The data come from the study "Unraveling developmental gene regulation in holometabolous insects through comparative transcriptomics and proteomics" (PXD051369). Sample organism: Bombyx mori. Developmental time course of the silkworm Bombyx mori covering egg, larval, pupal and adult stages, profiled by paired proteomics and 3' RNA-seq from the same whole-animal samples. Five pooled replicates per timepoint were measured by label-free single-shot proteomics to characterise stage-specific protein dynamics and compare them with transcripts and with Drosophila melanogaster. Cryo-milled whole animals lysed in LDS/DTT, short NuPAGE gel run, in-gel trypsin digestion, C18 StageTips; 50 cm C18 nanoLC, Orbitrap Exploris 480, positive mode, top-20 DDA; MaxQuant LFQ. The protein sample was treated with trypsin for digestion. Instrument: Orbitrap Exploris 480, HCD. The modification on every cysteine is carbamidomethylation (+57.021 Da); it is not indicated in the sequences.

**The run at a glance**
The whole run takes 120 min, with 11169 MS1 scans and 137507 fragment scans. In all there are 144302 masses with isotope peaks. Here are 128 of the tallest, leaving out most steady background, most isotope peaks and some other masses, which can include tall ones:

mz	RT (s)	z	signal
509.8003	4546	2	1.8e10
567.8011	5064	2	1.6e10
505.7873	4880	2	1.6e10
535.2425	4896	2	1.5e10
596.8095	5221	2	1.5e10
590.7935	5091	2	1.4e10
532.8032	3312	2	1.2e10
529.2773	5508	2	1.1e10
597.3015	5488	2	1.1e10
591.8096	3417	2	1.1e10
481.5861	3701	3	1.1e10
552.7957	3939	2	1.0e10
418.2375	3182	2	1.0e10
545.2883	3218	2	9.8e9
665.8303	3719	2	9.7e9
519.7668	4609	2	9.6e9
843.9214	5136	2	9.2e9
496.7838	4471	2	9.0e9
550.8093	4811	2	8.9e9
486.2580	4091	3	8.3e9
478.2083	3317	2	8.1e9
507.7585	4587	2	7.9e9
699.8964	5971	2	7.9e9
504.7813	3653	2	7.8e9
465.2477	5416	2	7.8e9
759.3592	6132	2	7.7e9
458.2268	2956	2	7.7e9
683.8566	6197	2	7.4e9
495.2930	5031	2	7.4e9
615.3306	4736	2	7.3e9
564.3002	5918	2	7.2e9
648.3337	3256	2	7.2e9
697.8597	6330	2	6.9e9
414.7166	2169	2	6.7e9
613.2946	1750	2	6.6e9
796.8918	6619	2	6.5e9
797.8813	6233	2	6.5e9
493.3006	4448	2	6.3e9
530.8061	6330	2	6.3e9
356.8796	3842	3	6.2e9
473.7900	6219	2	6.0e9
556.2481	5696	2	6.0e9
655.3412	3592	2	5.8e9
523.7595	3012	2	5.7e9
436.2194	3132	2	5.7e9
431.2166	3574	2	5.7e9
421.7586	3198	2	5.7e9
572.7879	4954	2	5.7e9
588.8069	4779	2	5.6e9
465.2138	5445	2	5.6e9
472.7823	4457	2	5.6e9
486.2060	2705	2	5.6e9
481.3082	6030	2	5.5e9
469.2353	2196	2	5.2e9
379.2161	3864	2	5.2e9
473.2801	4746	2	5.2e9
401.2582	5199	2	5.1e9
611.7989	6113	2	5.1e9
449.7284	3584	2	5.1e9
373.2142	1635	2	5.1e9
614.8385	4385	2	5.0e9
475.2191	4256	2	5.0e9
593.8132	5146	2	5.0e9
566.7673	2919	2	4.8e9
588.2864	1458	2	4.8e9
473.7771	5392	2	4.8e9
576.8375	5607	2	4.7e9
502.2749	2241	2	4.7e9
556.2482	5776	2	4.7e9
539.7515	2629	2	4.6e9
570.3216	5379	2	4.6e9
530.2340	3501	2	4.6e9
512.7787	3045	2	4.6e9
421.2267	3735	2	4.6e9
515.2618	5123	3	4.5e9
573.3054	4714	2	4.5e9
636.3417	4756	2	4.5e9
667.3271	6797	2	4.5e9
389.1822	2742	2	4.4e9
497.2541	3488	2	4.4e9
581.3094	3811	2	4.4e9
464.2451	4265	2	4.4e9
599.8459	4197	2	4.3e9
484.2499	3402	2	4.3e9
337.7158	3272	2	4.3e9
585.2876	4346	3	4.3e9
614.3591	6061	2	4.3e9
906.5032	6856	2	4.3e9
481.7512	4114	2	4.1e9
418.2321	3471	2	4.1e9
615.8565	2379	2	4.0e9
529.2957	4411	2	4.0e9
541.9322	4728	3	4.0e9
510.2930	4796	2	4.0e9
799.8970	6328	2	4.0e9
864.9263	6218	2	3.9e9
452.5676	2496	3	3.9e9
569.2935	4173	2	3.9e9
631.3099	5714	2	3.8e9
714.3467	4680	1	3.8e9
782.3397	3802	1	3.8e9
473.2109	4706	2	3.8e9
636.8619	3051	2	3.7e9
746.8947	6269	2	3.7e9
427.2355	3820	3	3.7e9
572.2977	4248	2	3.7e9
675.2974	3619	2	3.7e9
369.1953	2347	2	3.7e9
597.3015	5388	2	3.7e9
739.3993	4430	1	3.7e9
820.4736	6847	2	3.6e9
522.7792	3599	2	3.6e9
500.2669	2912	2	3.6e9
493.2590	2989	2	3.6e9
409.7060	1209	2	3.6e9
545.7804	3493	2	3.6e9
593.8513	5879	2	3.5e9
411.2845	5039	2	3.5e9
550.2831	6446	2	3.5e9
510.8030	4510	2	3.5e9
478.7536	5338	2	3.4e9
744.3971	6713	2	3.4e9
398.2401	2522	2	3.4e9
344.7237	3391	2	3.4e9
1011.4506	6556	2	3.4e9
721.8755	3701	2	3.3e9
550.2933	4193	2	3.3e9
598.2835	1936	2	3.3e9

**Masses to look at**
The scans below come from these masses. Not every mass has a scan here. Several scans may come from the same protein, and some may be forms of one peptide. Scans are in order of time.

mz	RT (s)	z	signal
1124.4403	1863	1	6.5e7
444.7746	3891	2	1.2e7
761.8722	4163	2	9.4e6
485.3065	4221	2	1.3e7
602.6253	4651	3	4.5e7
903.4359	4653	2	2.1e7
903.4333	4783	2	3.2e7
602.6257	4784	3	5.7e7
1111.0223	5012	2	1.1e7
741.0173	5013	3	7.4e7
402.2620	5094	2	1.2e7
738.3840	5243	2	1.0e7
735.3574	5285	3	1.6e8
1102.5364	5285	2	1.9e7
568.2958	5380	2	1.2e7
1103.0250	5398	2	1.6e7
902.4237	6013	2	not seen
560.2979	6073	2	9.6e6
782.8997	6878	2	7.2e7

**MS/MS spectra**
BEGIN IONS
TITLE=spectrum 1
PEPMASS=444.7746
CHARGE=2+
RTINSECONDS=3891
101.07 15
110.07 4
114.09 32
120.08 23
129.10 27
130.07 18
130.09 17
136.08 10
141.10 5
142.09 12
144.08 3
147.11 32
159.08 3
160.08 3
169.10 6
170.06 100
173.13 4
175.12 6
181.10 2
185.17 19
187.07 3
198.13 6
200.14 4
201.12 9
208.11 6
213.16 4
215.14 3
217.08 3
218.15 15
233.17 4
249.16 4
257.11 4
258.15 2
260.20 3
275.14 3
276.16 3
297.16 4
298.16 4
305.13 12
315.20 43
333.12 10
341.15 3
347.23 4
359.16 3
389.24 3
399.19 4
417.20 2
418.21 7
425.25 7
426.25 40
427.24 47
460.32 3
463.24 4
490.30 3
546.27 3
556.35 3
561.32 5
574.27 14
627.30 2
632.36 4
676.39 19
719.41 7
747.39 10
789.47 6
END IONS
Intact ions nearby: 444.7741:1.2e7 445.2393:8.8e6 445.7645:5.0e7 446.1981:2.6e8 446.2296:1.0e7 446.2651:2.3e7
First choice: VLSELSLK [0.99]
Labelled peaks:
  147.11 y1
  260.20 y2
  347.23 y3
  460.32 y4
  676.39 y6
  789.47 y7
  213.16 b2
  129.10 y1-H2O
  130.09 y1-NH3
  185.17 a2

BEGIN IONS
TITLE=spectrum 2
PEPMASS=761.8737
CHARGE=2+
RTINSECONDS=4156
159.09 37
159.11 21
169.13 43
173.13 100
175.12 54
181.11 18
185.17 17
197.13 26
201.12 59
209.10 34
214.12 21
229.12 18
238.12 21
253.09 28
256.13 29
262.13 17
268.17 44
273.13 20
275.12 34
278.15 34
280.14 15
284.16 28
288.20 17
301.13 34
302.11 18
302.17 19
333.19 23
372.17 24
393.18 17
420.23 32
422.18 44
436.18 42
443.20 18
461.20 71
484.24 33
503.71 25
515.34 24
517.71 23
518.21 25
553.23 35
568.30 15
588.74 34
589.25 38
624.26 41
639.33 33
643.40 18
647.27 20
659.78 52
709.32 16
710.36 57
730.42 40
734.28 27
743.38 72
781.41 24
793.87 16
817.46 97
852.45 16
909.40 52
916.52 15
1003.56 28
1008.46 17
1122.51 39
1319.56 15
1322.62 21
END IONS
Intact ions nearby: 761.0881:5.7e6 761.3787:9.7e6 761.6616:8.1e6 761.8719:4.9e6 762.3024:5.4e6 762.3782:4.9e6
First choice: TVTVNVAEDEFGNK [0.90]
Labelled peaks:
  709.32 y6
  909.40 y8
  1008.46 y9
  1122.51 y10
  1322.62 y12
  201.12 b2
  302.17 b3
  284.16 b3-H2O
  173.13 a2

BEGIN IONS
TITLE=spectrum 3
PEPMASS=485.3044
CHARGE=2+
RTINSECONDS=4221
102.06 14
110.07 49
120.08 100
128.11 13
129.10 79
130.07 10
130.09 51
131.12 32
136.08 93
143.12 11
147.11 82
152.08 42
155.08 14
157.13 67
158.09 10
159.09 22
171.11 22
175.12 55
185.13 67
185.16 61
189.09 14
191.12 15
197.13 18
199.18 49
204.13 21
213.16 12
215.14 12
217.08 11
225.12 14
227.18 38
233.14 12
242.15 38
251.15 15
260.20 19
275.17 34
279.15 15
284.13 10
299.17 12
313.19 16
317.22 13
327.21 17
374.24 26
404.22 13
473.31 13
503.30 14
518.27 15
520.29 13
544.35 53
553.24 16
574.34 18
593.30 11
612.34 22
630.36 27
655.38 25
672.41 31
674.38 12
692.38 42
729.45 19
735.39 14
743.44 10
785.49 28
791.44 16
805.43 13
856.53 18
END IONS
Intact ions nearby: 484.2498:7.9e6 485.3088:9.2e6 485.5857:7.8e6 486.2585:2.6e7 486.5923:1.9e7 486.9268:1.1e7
First choice: LALQAVVAGK [0.90]
Labelled peaks:
  147.11 y1
  204.13 y2
  275.17 y3
  374.24 y4
  473.31 y5
  544.35 y6
  672.41 y7
  785.49 y8
  856.53 y9
  185.13 b2
  129.10 y1-H2O
  130.09 y1-NH3
  655.38 y7-NH3
  157.13 a2
  299.17 int(QAV)
  313.19 int(ALQ)
  327.21 int(VVAG)

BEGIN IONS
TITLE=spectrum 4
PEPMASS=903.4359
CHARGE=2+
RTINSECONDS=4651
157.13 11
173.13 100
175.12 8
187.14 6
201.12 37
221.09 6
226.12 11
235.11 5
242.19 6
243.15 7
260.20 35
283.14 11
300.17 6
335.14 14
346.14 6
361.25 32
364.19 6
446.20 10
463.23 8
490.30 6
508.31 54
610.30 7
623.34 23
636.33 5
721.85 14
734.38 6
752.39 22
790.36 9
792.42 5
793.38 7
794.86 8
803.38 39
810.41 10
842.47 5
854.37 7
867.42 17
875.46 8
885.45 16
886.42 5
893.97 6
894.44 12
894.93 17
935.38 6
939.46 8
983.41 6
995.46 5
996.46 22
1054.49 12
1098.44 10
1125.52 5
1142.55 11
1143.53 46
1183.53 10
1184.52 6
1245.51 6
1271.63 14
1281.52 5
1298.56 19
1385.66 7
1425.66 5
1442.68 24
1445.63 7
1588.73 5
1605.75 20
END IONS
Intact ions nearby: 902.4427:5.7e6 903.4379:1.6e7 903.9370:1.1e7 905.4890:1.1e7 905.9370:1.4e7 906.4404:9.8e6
First choice: SIYGNKFEDEN[Deamidated]FTLK [0.99]
Labelled peaks:
  260.20 y2
  361.25 y3
  508.31 y4
  623.34 y5
  752.39 y6
  867.42 y7
  996.46 y8
  1143.53 y9
  1271.63 y10
  1385.66 y11
  1442.68 y12
  721.85 y12++
  1605.75 y13
  803.38 y13++
  201.12 b2
  364.19 b3
  810.41 b7
  939.46 b8
  1054.49 b9
  1183.53 b10
  1298.56 b11
  1445.63 b12
  242.19 y2-H2O
  490.30 y4-H2O
  734.38 y6-H2O
  1125.52 y9-H2O
  1425.66 y12-NH3
  1588.73 y13-NH3
  794.86 y13-NH3++
  793.38 b7-NH3
  1281.52 b11-NH3
  173.13 a2
  894.44 precursor-H2O++
  894.93 precursor-NH3++
  221.09 int(YG)
  243.15 int(NK)
  300.17 int(GNK)
  335.14 int(YGN)
  463.23 int(YGNK)

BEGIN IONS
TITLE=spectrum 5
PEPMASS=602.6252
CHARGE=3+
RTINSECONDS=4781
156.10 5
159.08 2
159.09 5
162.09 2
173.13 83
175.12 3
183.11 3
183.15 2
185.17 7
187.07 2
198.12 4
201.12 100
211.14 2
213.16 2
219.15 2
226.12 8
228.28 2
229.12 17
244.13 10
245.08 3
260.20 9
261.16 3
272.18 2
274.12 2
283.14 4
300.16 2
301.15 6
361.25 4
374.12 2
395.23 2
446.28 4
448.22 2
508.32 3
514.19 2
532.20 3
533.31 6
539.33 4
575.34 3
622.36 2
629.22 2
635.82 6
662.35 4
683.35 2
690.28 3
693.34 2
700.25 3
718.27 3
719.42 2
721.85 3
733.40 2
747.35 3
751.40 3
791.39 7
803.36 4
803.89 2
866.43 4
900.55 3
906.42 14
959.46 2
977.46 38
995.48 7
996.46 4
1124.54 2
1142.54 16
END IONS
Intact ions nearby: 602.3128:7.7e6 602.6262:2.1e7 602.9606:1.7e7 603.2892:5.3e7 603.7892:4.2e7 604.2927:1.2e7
The same neutral mass as scan 4, in a different charge state, but 2 min later. A modification may sit on another residue here, which would move the fragments between the two sites. Shared peaks include that scan's b2, y2, y3, y4, y12++ and y13++.
First choice: SIYGN[Deamidated]KFEDENFTLK [0.98]
Labelled peaks:
  260.20 y2
  361.25 y3
  508.32 y4
  622.36 y5
  751.40 y6
  866.43 y7
  995.48 y8
  1142.54 y9
  635.82 y10++
  693.34 y11++
  721.85 y12++
  803.36 y13++
  201.12 b2
  733.40 y6-H2O
  977.46 y8-H2O
  1124.54 y9-H2O
  183.11 b2-H2O
  173.13 a2
  244.13 int(N[Deamidated]K)
  245.08 int(ED)
  301.15 int(GN[Deamidated]K)
  374.12 int(EDE)
  448.22 int(GN[Deamidated]KF)

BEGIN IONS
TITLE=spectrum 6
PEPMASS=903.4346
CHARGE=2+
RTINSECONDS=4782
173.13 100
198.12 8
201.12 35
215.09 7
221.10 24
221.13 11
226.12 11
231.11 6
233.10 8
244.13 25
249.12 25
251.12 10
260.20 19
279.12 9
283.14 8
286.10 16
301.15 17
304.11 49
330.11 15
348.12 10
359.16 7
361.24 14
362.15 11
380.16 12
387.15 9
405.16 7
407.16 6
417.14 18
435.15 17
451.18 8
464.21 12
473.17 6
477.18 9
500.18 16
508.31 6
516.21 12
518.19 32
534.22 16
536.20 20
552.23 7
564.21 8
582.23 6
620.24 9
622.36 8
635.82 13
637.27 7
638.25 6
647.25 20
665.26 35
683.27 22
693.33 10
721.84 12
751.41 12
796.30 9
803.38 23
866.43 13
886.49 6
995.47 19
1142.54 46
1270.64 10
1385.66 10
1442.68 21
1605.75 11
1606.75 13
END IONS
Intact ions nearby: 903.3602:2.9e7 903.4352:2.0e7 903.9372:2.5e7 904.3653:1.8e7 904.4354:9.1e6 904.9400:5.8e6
Same neutral mass as scan 5, at another charge and at about the same time. Recurring here: scan 5's y6, y7, y8, y9, y10++, y11++, y12++ and y13++.
First choice: SIYGN[Deamidated]KFEDENFTLK [0.99]
Labelled peaks:
  260.20 y2
  361.24 y3
  508.31 y4
  622.36 y5
  751.41 y6
  866.43 y7
  995.47 y8
  1142.54 y9
  1270.64 y10
  635.82 y10++
  1385.66 y11
  693.33 y11++
  1442.68 y12
  721.84 y12++
  1605.75 y13
  803.38 y13++
  201.12 b2
  173.13 a2
  301.15 int(GN[Deamidated]K)
  464.21 int(YGN[Deamidated]K)
  1606.75 y13 M+1

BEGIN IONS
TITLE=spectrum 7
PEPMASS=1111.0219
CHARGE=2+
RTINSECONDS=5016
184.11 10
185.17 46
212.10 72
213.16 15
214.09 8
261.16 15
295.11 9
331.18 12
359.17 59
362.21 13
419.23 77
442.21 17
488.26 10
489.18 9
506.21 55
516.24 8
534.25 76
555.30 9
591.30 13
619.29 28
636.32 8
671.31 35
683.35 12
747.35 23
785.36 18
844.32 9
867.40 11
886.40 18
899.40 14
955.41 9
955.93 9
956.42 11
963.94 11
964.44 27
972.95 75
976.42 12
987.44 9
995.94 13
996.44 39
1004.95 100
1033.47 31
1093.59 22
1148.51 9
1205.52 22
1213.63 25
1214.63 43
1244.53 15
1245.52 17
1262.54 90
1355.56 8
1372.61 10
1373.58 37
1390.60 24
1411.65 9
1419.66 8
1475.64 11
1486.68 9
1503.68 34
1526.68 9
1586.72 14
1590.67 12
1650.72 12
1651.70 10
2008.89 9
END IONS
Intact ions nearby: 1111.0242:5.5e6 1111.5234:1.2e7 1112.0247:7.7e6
First choice: VIPNFM[Oxidation]LQGGDFTNHN[Deamidated]GTGGK [0.99]
Labelled peaks:
  261.16 y3
  362.21 y4
  419.23 y5
  534.25 y6
  671.31 y7
  785.36 y8
  886.40 y9
  1033.47 y10
  1148.51 y11
  1205.52 y12
  1262.54 y13
  1390.60 y14
  1503.68 y15
  1650.72 y16
  899.40 y17++
  956.42 y18++
  2008.89 y19
  1004.95 y19++
  213.16 b2
  516.24 y6-H2O
  1244.53 y13-H2O
  1245.52 y13-NH3
  1373.58 y14-NH3
  1586.72 y16-CH4SO
  867.40 y17-CH4SO++
  972.95 y19-CH4SO++
  995.94 y19-H2O++
  996.44 y19-NH3++
  1419.66 b13-NH3
  185.17 a2
  184.11 int(PN-CO)
  212.10 int(PN)
  295.11 int(FM[Oxidation])
  359.17 int(PNF)
  506.21 int(PNFM[Oxidation])
  619.29 int(PNFM[Oxidation]L)
  747.35 int(PNFM[Oxidation]LQ)

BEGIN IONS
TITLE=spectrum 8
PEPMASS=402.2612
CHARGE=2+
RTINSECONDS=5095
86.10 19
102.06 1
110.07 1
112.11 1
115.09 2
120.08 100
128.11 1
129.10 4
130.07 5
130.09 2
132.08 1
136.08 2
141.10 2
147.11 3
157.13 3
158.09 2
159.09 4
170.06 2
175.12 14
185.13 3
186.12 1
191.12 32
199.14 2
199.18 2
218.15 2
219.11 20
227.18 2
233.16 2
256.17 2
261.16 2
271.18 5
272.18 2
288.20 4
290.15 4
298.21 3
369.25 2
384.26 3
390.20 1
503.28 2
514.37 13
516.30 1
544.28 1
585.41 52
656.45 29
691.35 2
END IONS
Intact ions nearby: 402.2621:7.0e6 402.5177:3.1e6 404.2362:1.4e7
First choice: FAALLLR [0.80]
Labelled peaks:
  175.12 y1
  288.20 y2
  514.37 y4
  585.41 y5
  656.45 y6
  219.11 b2
  290.15 b3
  158.09 y1-NH3
  271.18 y2-NH3
  384.26 y3-NH3
  191.12 a2
  157.13 int(AL-CO)
  185.13 int(AL)
  199.18 int(LL-CO)
  227.18 int(LL)
  256.17 int(AAL)
  298.21 int(ALL)
  369.25 int(AALL)
  86.10 immonium L/I
  120.08 immonium F

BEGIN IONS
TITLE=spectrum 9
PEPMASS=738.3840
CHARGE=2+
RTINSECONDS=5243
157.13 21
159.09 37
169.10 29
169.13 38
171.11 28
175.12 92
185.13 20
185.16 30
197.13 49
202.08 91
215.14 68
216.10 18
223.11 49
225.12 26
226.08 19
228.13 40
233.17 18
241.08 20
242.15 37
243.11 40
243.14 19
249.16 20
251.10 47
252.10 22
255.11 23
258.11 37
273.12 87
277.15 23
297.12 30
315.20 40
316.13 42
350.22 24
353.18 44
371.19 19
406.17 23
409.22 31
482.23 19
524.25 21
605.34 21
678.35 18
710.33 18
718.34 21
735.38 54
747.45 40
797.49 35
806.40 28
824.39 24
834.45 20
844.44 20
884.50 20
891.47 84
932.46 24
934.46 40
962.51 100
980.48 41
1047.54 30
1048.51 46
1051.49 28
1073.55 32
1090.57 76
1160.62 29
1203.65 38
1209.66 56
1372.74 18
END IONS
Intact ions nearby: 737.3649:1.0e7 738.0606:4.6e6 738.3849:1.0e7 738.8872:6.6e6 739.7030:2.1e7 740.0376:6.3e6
First choice: NSALQAGVGQIFDR [0.99]
Labelled peaks:
  175.12 y1
  735.38 y6
  834.45 y7
  891.47 y8
  962.51 y9
  1090.57 y10
  1203.65 y11
  202.08 b2
  273.12 b3
  1073.55 y10-NH3
  255.11 b3-H2O
  228.13 int(AGV)
Probable co-eluting peptide: ELQELVQYPVEHPDKFLK, 3+, precursor 738.06. Ions: b2 243.14, b3 371.19, y6 747.45, y7 884.50, y10 1209.66, y11 1372.74

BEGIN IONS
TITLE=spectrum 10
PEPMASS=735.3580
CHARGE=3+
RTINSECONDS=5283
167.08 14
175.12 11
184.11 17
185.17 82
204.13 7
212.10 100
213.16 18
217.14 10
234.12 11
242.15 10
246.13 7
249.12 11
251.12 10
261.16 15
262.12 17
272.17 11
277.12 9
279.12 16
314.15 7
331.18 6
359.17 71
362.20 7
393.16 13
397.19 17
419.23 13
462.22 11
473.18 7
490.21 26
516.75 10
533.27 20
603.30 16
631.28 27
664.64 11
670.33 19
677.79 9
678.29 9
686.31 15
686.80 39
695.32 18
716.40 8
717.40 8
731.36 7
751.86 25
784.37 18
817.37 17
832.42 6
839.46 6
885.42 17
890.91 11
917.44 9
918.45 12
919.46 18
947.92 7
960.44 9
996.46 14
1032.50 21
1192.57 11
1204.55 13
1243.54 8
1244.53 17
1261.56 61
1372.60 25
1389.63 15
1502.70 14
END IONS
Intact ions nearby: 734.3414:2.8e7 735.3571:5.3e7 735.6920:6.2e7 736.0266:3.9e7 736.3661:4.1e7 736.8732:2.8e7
Relative to scan 7, this peptide measures about 16.98 Da lighter. The peaks in common include that scan's b2, y3, y4 and y5. Shifted by that mass, divided by the ion's charge: scan 7's y17++ to 890.91, y18++ to 947.92, y19++ to 996.46.
First choice: VIPNFMLQGGDFTNHNGTGGK [0.99]
Labelled peaks:
  204.13 y2
  261.16 y3
  362.20 y4
  419.23 y5
  533.27 y6
  670.33 y7
  784.37 y8
  885.42 y9
  1032.50 y10
  516.75 y10++
  1204.55 y12
  1261.56 y13
  631.28 y13++
  1389.63 y14
  695.32 y14++
  1502.70 y15
  751.86 y15++
  817.37 y16++
  890.91 y17++
  947.92 y18++
  996.46 y19++
  664.64 y19+++
  213.16 b2
  1243.54 y13-H2O
  1244.53 y13-NH3
  1372.60 y14-NH3
  686.31 y14-H2O++
  686.80 y14-NH3++
  185.17 a2
  184.11 int(PN-CO)
  212.10 int(PN)
  234.12 int(NF-CO)
  242.15 int(LQ)
  249.12 int(FT)
  251.12 int(FM-CO)
  262.12 int(NF)
  279.12 int(FM)
  359.17 int(PNF)
  393.16 int(NFM)
  490.21 int(PNFM)
  603.30 int(PNFML)
  731.36 int(PNFMLQ)

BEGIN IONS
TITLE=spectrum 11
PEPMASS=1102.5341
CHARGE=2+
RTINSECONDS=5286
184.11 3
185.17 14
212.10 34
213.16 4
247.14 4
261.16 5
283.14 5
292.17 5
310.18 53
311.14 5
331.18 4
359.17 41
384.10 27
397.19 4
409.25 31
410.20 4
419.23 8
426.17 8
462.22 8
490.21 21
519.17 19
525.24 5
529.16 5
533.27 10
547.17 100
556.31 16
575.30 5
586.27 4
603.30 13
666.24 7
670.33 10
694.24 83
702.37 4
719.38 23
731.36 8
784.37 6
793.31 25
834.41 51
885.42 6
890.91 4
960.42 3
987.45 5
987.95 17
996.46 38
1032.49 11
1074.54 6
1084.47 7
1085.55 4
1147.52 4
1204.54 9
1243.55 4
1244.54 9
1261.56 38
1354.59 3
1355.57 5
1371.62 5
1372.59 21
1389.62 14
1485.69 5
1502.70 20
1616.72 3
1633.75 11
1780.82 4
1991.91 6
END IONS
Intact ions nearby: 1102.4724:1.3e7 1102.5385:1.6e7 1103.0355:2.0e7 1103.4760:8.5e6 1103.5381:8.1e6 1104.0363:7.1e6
Same neutral mass as scan 10, at another charge and at about the same time. Shared peaks include that scan's y9, y10, y12, y13, y14, y15, y17++ and y19++.
First choice: VIPNFMLQGGDFTNHNGTGGK [0.99]
Labelled peaks:
  261.16 y3
  419.23 y5
  533.27 y6
  670.33 y7
  784.37 y8
  885.42 y9
  1032.49 y10
  1147.52 y11
  1204.54 y12
  1261.56 y13
  1389.62 y14
  1502.70 y15
  1633.75 y16
  1780.82 y17
  890.91 y17++
  1991.91 y19
  996.46 y19++
  213.16 b2
  702.37 b6
  1243.55 y13-H2O
  1244.54 y13-NH3
  1372.59 y14-NH3
  1616.72 y16-NH3
  987.45 y19-H2O++
  987.95 y19-NH3++
  185.17 a2
  359.17 int(PNF)
  490.21 int(PNFM)
  603.30 int(PNFML)
  731.36 int(PNFMLQ)

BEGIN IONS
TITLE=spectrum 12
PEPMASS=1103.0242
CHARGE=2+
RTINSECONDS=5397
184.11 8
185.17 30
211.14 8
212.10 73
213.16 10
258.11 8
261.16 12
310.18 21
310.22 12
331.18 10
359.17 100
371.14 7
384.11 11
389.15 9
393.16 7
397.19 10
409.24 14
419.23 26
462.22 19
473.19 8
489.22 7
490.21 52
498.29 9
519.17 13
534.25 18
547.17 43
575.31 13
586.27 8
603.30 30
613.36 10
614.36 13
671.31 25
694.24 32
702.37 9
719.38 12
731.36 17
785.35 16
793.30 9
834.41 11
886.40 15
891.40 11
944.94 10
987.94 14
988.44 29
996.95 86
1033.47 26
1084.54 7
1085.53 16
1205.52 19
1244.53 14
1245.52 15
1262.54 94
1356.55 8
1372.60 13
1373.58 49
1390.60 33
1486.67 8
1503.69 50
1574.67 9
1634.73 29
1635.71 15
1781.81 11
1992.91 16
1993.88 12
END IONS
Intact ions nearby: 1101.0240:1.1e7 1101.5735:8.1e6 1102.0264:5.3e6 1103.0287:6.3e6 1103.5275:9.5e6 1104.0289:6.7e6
Against scan 11, the neutral mass is about 0.98 Da heavier. The peaks in common include scan 11's b2, b6, y3 and y5. Moved by the same mass: scan 11's y6 to 534.25, y7 to 671.31, y8 to 785.35, y9 to 886.40, y10 to 1033.47.
First choice: VIPNFMLQGGDFTNHN[Deamidated]GTGGK [0.99]
Labelled peaks:
  261.16 y3
  419.23 y5
  534.25 y6
  671.31 y7
  785.35 y8
  886.40 y9
  1033.47 y10
  1205.52 y12
  1262.54 y13
  1390.60 y14
  1503.69 y15
  1634.73 y16
  1781.81 y17
  891.40 y17++
  1992.91 y19
  996.95 y19++
  213.16 b2
  310.22 b3
  702.37 b6
  1244.53 y13-H2O
  1245.52 y13-NH3
  1372.60 y14-H2O
  1373.58 y14-NH3
  1486.67 y15-NH3
  987.94 y19-H2O++
  988.44 y19-NH3++
  185.17 a2
  184.11 int(PN-CO)
  211.14 int(IP)
  212.10 int(PN)
  359.17 int(PNF)
  393.16 int(NFM)
  490.21 int(PNFM)
  603.30 int(PNFML)
  731.36 int(PNFMLQ)

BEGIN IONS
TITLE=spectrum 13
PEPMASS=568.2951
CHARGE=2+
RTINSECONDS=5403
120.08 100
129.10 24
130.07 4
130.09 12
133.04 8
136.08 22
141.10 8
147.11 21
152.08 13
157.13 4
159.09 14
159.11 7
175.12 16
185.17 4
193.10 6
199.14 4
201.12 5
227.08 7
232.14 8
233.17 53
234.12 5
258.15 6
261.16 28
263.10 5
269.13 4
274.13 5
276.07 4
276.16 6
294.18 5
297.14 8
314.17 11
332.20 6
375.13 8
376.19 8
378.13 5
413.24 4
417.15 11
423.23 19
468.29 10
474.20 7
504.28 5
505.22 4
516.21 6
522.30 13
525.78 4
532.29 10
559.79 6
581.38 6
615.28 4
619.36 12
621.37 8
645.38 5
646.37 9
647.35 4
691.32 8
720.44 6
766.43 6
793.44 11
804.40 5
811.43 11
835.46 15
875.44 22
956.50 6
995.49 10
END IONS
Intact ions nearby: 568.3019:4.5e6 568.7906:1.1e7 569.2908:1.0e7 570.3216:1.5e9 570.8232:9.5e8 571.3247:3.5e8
First choice: LFDDIPM[Oxidation]IR [0.99]
Labelled peaks:
  175.12 y1
  532.29 y4
  645.38 y5
  875.44 y7
  261.16 b2
  376.19 b3
  468.29 y4-CH4SO
  581.38 y5-CH4SO
  811.43 y7-CH4SO
  233.17 a2
  378.13 int(FDD)
  120.08 immonium F

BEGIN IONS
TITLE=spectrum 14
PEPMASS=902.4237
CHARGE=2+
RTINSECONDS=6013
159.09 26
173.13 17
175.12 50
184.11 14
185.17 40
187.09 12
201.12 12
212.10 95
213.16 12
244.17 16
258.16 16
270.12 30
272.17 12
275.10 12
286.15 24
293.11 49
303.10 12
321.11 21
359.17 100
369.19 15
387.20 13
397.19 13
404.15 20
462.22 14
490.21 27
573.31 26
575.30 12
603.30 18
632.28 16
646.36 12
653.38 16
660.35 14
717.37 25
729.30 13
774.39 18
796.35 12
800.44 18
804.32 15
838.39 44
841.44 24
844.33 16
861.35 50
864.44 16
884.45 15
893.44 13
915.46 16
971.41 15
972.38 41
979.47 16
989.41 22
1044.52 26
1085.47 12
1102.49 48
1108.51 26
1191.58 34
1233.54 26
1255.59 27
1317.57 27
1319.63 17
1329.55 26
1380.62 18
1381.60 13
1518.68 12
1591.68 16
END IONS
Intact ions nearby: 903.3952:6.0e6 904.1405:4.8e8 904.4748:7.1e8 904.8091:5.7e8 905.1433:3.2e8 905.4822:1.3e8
Relative to scan 10, this peptide measures about 400.22 Da lighter. Recurring here: that scan's b2. Shifted by that mass: that scan's y10 to 632.28 (y5 here), y12 to 804.32 (y7 here), y13 to 861.35 (y8 here), y14 to 989.41 (y9 here), y15 to 1102.49 (y10 here).
First choice: VIPNFMLQGGDFTNHN [0.90]
Labelled peaks:
  270.12 y2
  632.28 y5
  804.32 y7
  861.35 y8
  989.41 y9
  1102.49 y10
  1233.54 y11
  1380.62 y12
  1591.68 y14
  796.35 y14++
  213.16 b2
  1319.63 b12
  729.30 y6-H2O
  844.33 y8-NH3
  971.41 y9-H2O
  972.38 y9-NH3
  1085.47 y10-NH3
  185.17 a2
  359.17 int(PNF)
  490.21 int(PNFM)
  603.30 int(PNFML)

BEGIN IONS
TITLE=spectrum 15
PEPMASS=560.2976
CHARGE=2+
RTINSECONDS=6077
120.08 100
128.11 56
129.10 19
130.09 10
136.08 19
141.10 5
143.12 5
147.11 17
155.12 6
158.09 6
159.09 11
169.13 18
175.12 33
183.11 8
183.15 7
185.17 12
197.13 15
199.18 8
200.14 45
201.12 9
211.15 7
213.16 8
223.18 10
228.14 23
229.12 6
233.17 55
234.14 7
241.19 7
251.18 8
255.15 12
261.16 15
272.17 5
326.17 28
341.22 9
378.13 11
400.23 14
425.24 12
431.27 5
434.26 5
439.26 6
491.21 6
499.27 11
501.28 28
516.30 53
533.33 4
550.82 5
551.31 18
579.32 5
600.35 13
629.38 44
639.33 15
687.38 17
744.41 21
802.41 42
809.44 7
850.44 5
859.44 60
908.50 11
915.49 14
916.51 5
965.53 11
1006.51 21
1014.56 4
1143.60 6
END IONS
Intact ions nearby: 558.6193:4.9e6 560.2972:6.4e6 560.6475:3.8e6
Against scan 13, the neutral mass is about 16.00 Da lighter. Recurring here: that scan's b2 and y1. Shifted by that mass: scan 13's y4 to 516.30, y5 to 629.38, y7 to 859.44.
First choice: LFDDIPMIR [0.99]
Labelled peaks:
  175.12 y1
  516.30 y4
  629.38 y5
  744.41 y6
  859.44 y7
  1006.51 y8
  261.16 b2
  491.21 b4
  158.09 y1-NH3
  499.27 y4-NH3
  233.17 a2
  326.17 int(DIP)
  378.13 int(FDD)
  120.08 immonium F

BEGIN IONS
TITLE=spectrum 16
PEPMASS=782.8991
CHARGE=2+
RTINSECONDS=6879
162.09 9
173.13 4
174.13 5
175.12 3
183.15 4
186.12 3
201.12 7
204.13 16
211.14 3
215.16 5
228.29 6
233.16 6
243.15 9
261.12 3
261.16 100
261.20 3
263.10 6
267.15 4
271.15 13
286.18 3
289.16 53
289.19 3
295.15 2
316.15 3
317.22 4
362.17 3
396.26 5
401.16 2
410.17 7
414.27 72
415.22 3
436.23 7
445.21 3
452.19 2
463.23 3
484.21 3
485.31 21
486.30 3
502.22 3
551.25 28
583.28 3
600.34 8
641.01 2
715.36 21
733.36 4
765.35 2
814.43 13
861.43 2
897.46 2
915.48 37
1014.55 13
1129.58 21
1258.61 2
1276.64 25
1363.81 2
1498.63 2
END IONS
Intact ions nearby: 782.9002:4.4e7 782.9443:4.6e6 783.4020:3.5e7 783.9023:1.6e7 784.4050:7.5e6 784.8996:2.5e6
First choice: [Acetyl]-VFFDVTVDDAPLGK [0.85]
Labelled peaks:
  204.13 y2
  317.22 y3
  414.27 y4
  485.31 y5
  600.34 y6
  715.36 y7
  814.43 y8
  915.48 y9
  1014.55 y10
  1129.58 y11
  1276.64 y12
  289.16 b2
  436.23 b3
  551.25 b4
  186.12 y2-H2O
  396.26 y4-H2O
  897.46 y9-H2O
  271.15 b2-H2O
  733.36 b6-H2O
  261.16 a2
  173.13 int(VT-CO)
  183.15 int(PL-CO)
  201.12 int(VT)
  211.14 int(PL)
  263.10 int(FD)
  267.15 int(FF-CO)
  295.15 int(FF)
  316.15 int(DVT)
  362.17 int(FDV)
  410.17 int(FFD)

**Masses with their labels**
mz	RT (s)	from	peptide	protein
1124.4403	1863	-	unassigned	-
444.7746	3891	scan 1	VLSELSLK	USP
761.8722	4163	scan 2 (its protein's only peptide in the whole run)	TVTVNVAEDEFGNK	PDZ domain-containing protein (A0A8R2CAA1) (rests on one peptide)
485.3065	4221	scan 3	LALQAVVAGK	Peroxisomal membrane protein 11C (A0A8R1WGF7)
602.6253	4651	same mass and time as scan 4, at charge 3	SIYGNKFEDEN[Deamidated]FTLK	Peptidyl-prolyl cis-trans isomerase (Q5CCL3)
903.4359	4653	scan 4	SIYGNKFEDEN[Deamidated]FTLK	Peptidyl-prolyl cis-trans isomerase (Q5CCL3)
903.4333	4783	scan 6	SIYGN[Deamidated]KFEDENFTLK	Peptidyl-prolyl cis-trans isomerase (Q5CCL3)
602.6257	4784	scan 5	SIYGN[Deamidated]KFEDENFTLK	Peptidyl-prolyl cis-trans isomerase (Q5CCL3)
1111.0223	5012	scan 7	VIPNFM[Oxidation]LQGGDFTNHN[Deamidated]GTGGK	Peptidyl-prolyl cis-trans isomerase (Q5CCL3)
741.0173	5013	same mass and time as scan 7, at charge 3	VIPNFM[Oxidation]LQGGDFTNHN[Deamidated]GTGGK	Peptidyl-prolyl cis-trans isomerase (Q5CCL3)
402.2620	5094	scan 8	FAALLLR (uncertain)	USP, if the peptide is right
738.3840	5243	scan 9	NSALQAGVGQIFDR	USP
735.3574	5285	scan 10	VIPNFMLQGGDFTNHNGTGGK	Peptidyl-prolyl cis-trans isomerase (Q5CCL3)
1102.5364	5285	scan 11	VIPNFMLQGGDFTNHNGTGGK	Peptidyl-prolyl cis-trans isomerase (Q5CCL3)
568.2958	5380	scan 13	LFDDIPM[Oxidation]IR	Peroxisomal membrane protein 11C (A0A8R1WGF7)
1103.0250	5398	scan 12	VIPNFMLQGGDFTNHN[Deamidated]GTGGK	Peptidyl-prolyl cis-trans isomerase (Q5CCL3)
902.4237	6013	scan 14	VIPNFMLQGGDFTNHN	Peptidyl-prolyl cis-trans isomerase (Q5CCL3)
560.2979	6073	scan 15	LFDDIPMIR	Peroxisomal membrane protein 11C (A0A8R1WGF7)
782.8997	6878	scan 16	[Acetyl]-VFFDVTVDDAPLGK	Peptidyl-prolyl cis-trans isomerase (Q5CCL3)

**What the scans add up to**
- Scans 1 and 9: 2 peptides of Protein ultraspiracle homolog (USP, P49700). These scans cover residues 330-351 of its 462 residues. Scan 8 may belong here too.
- Scans 3, 13 and 15: 2 peptides of Peroxisomal membrane protein 11C (101737343, A0A8R1WGF7). These scans cover residues 57-65 and 172-181 of its 231 residues.
- Scans 4, 5, 6, 7, 10, 11, 12, 14 and 16: 4 peptides of Peptidyl-prolyl cis-trans isomerase (Q5CCL3). These scans cover residues 6-19 and 56-91 of its 165 residues.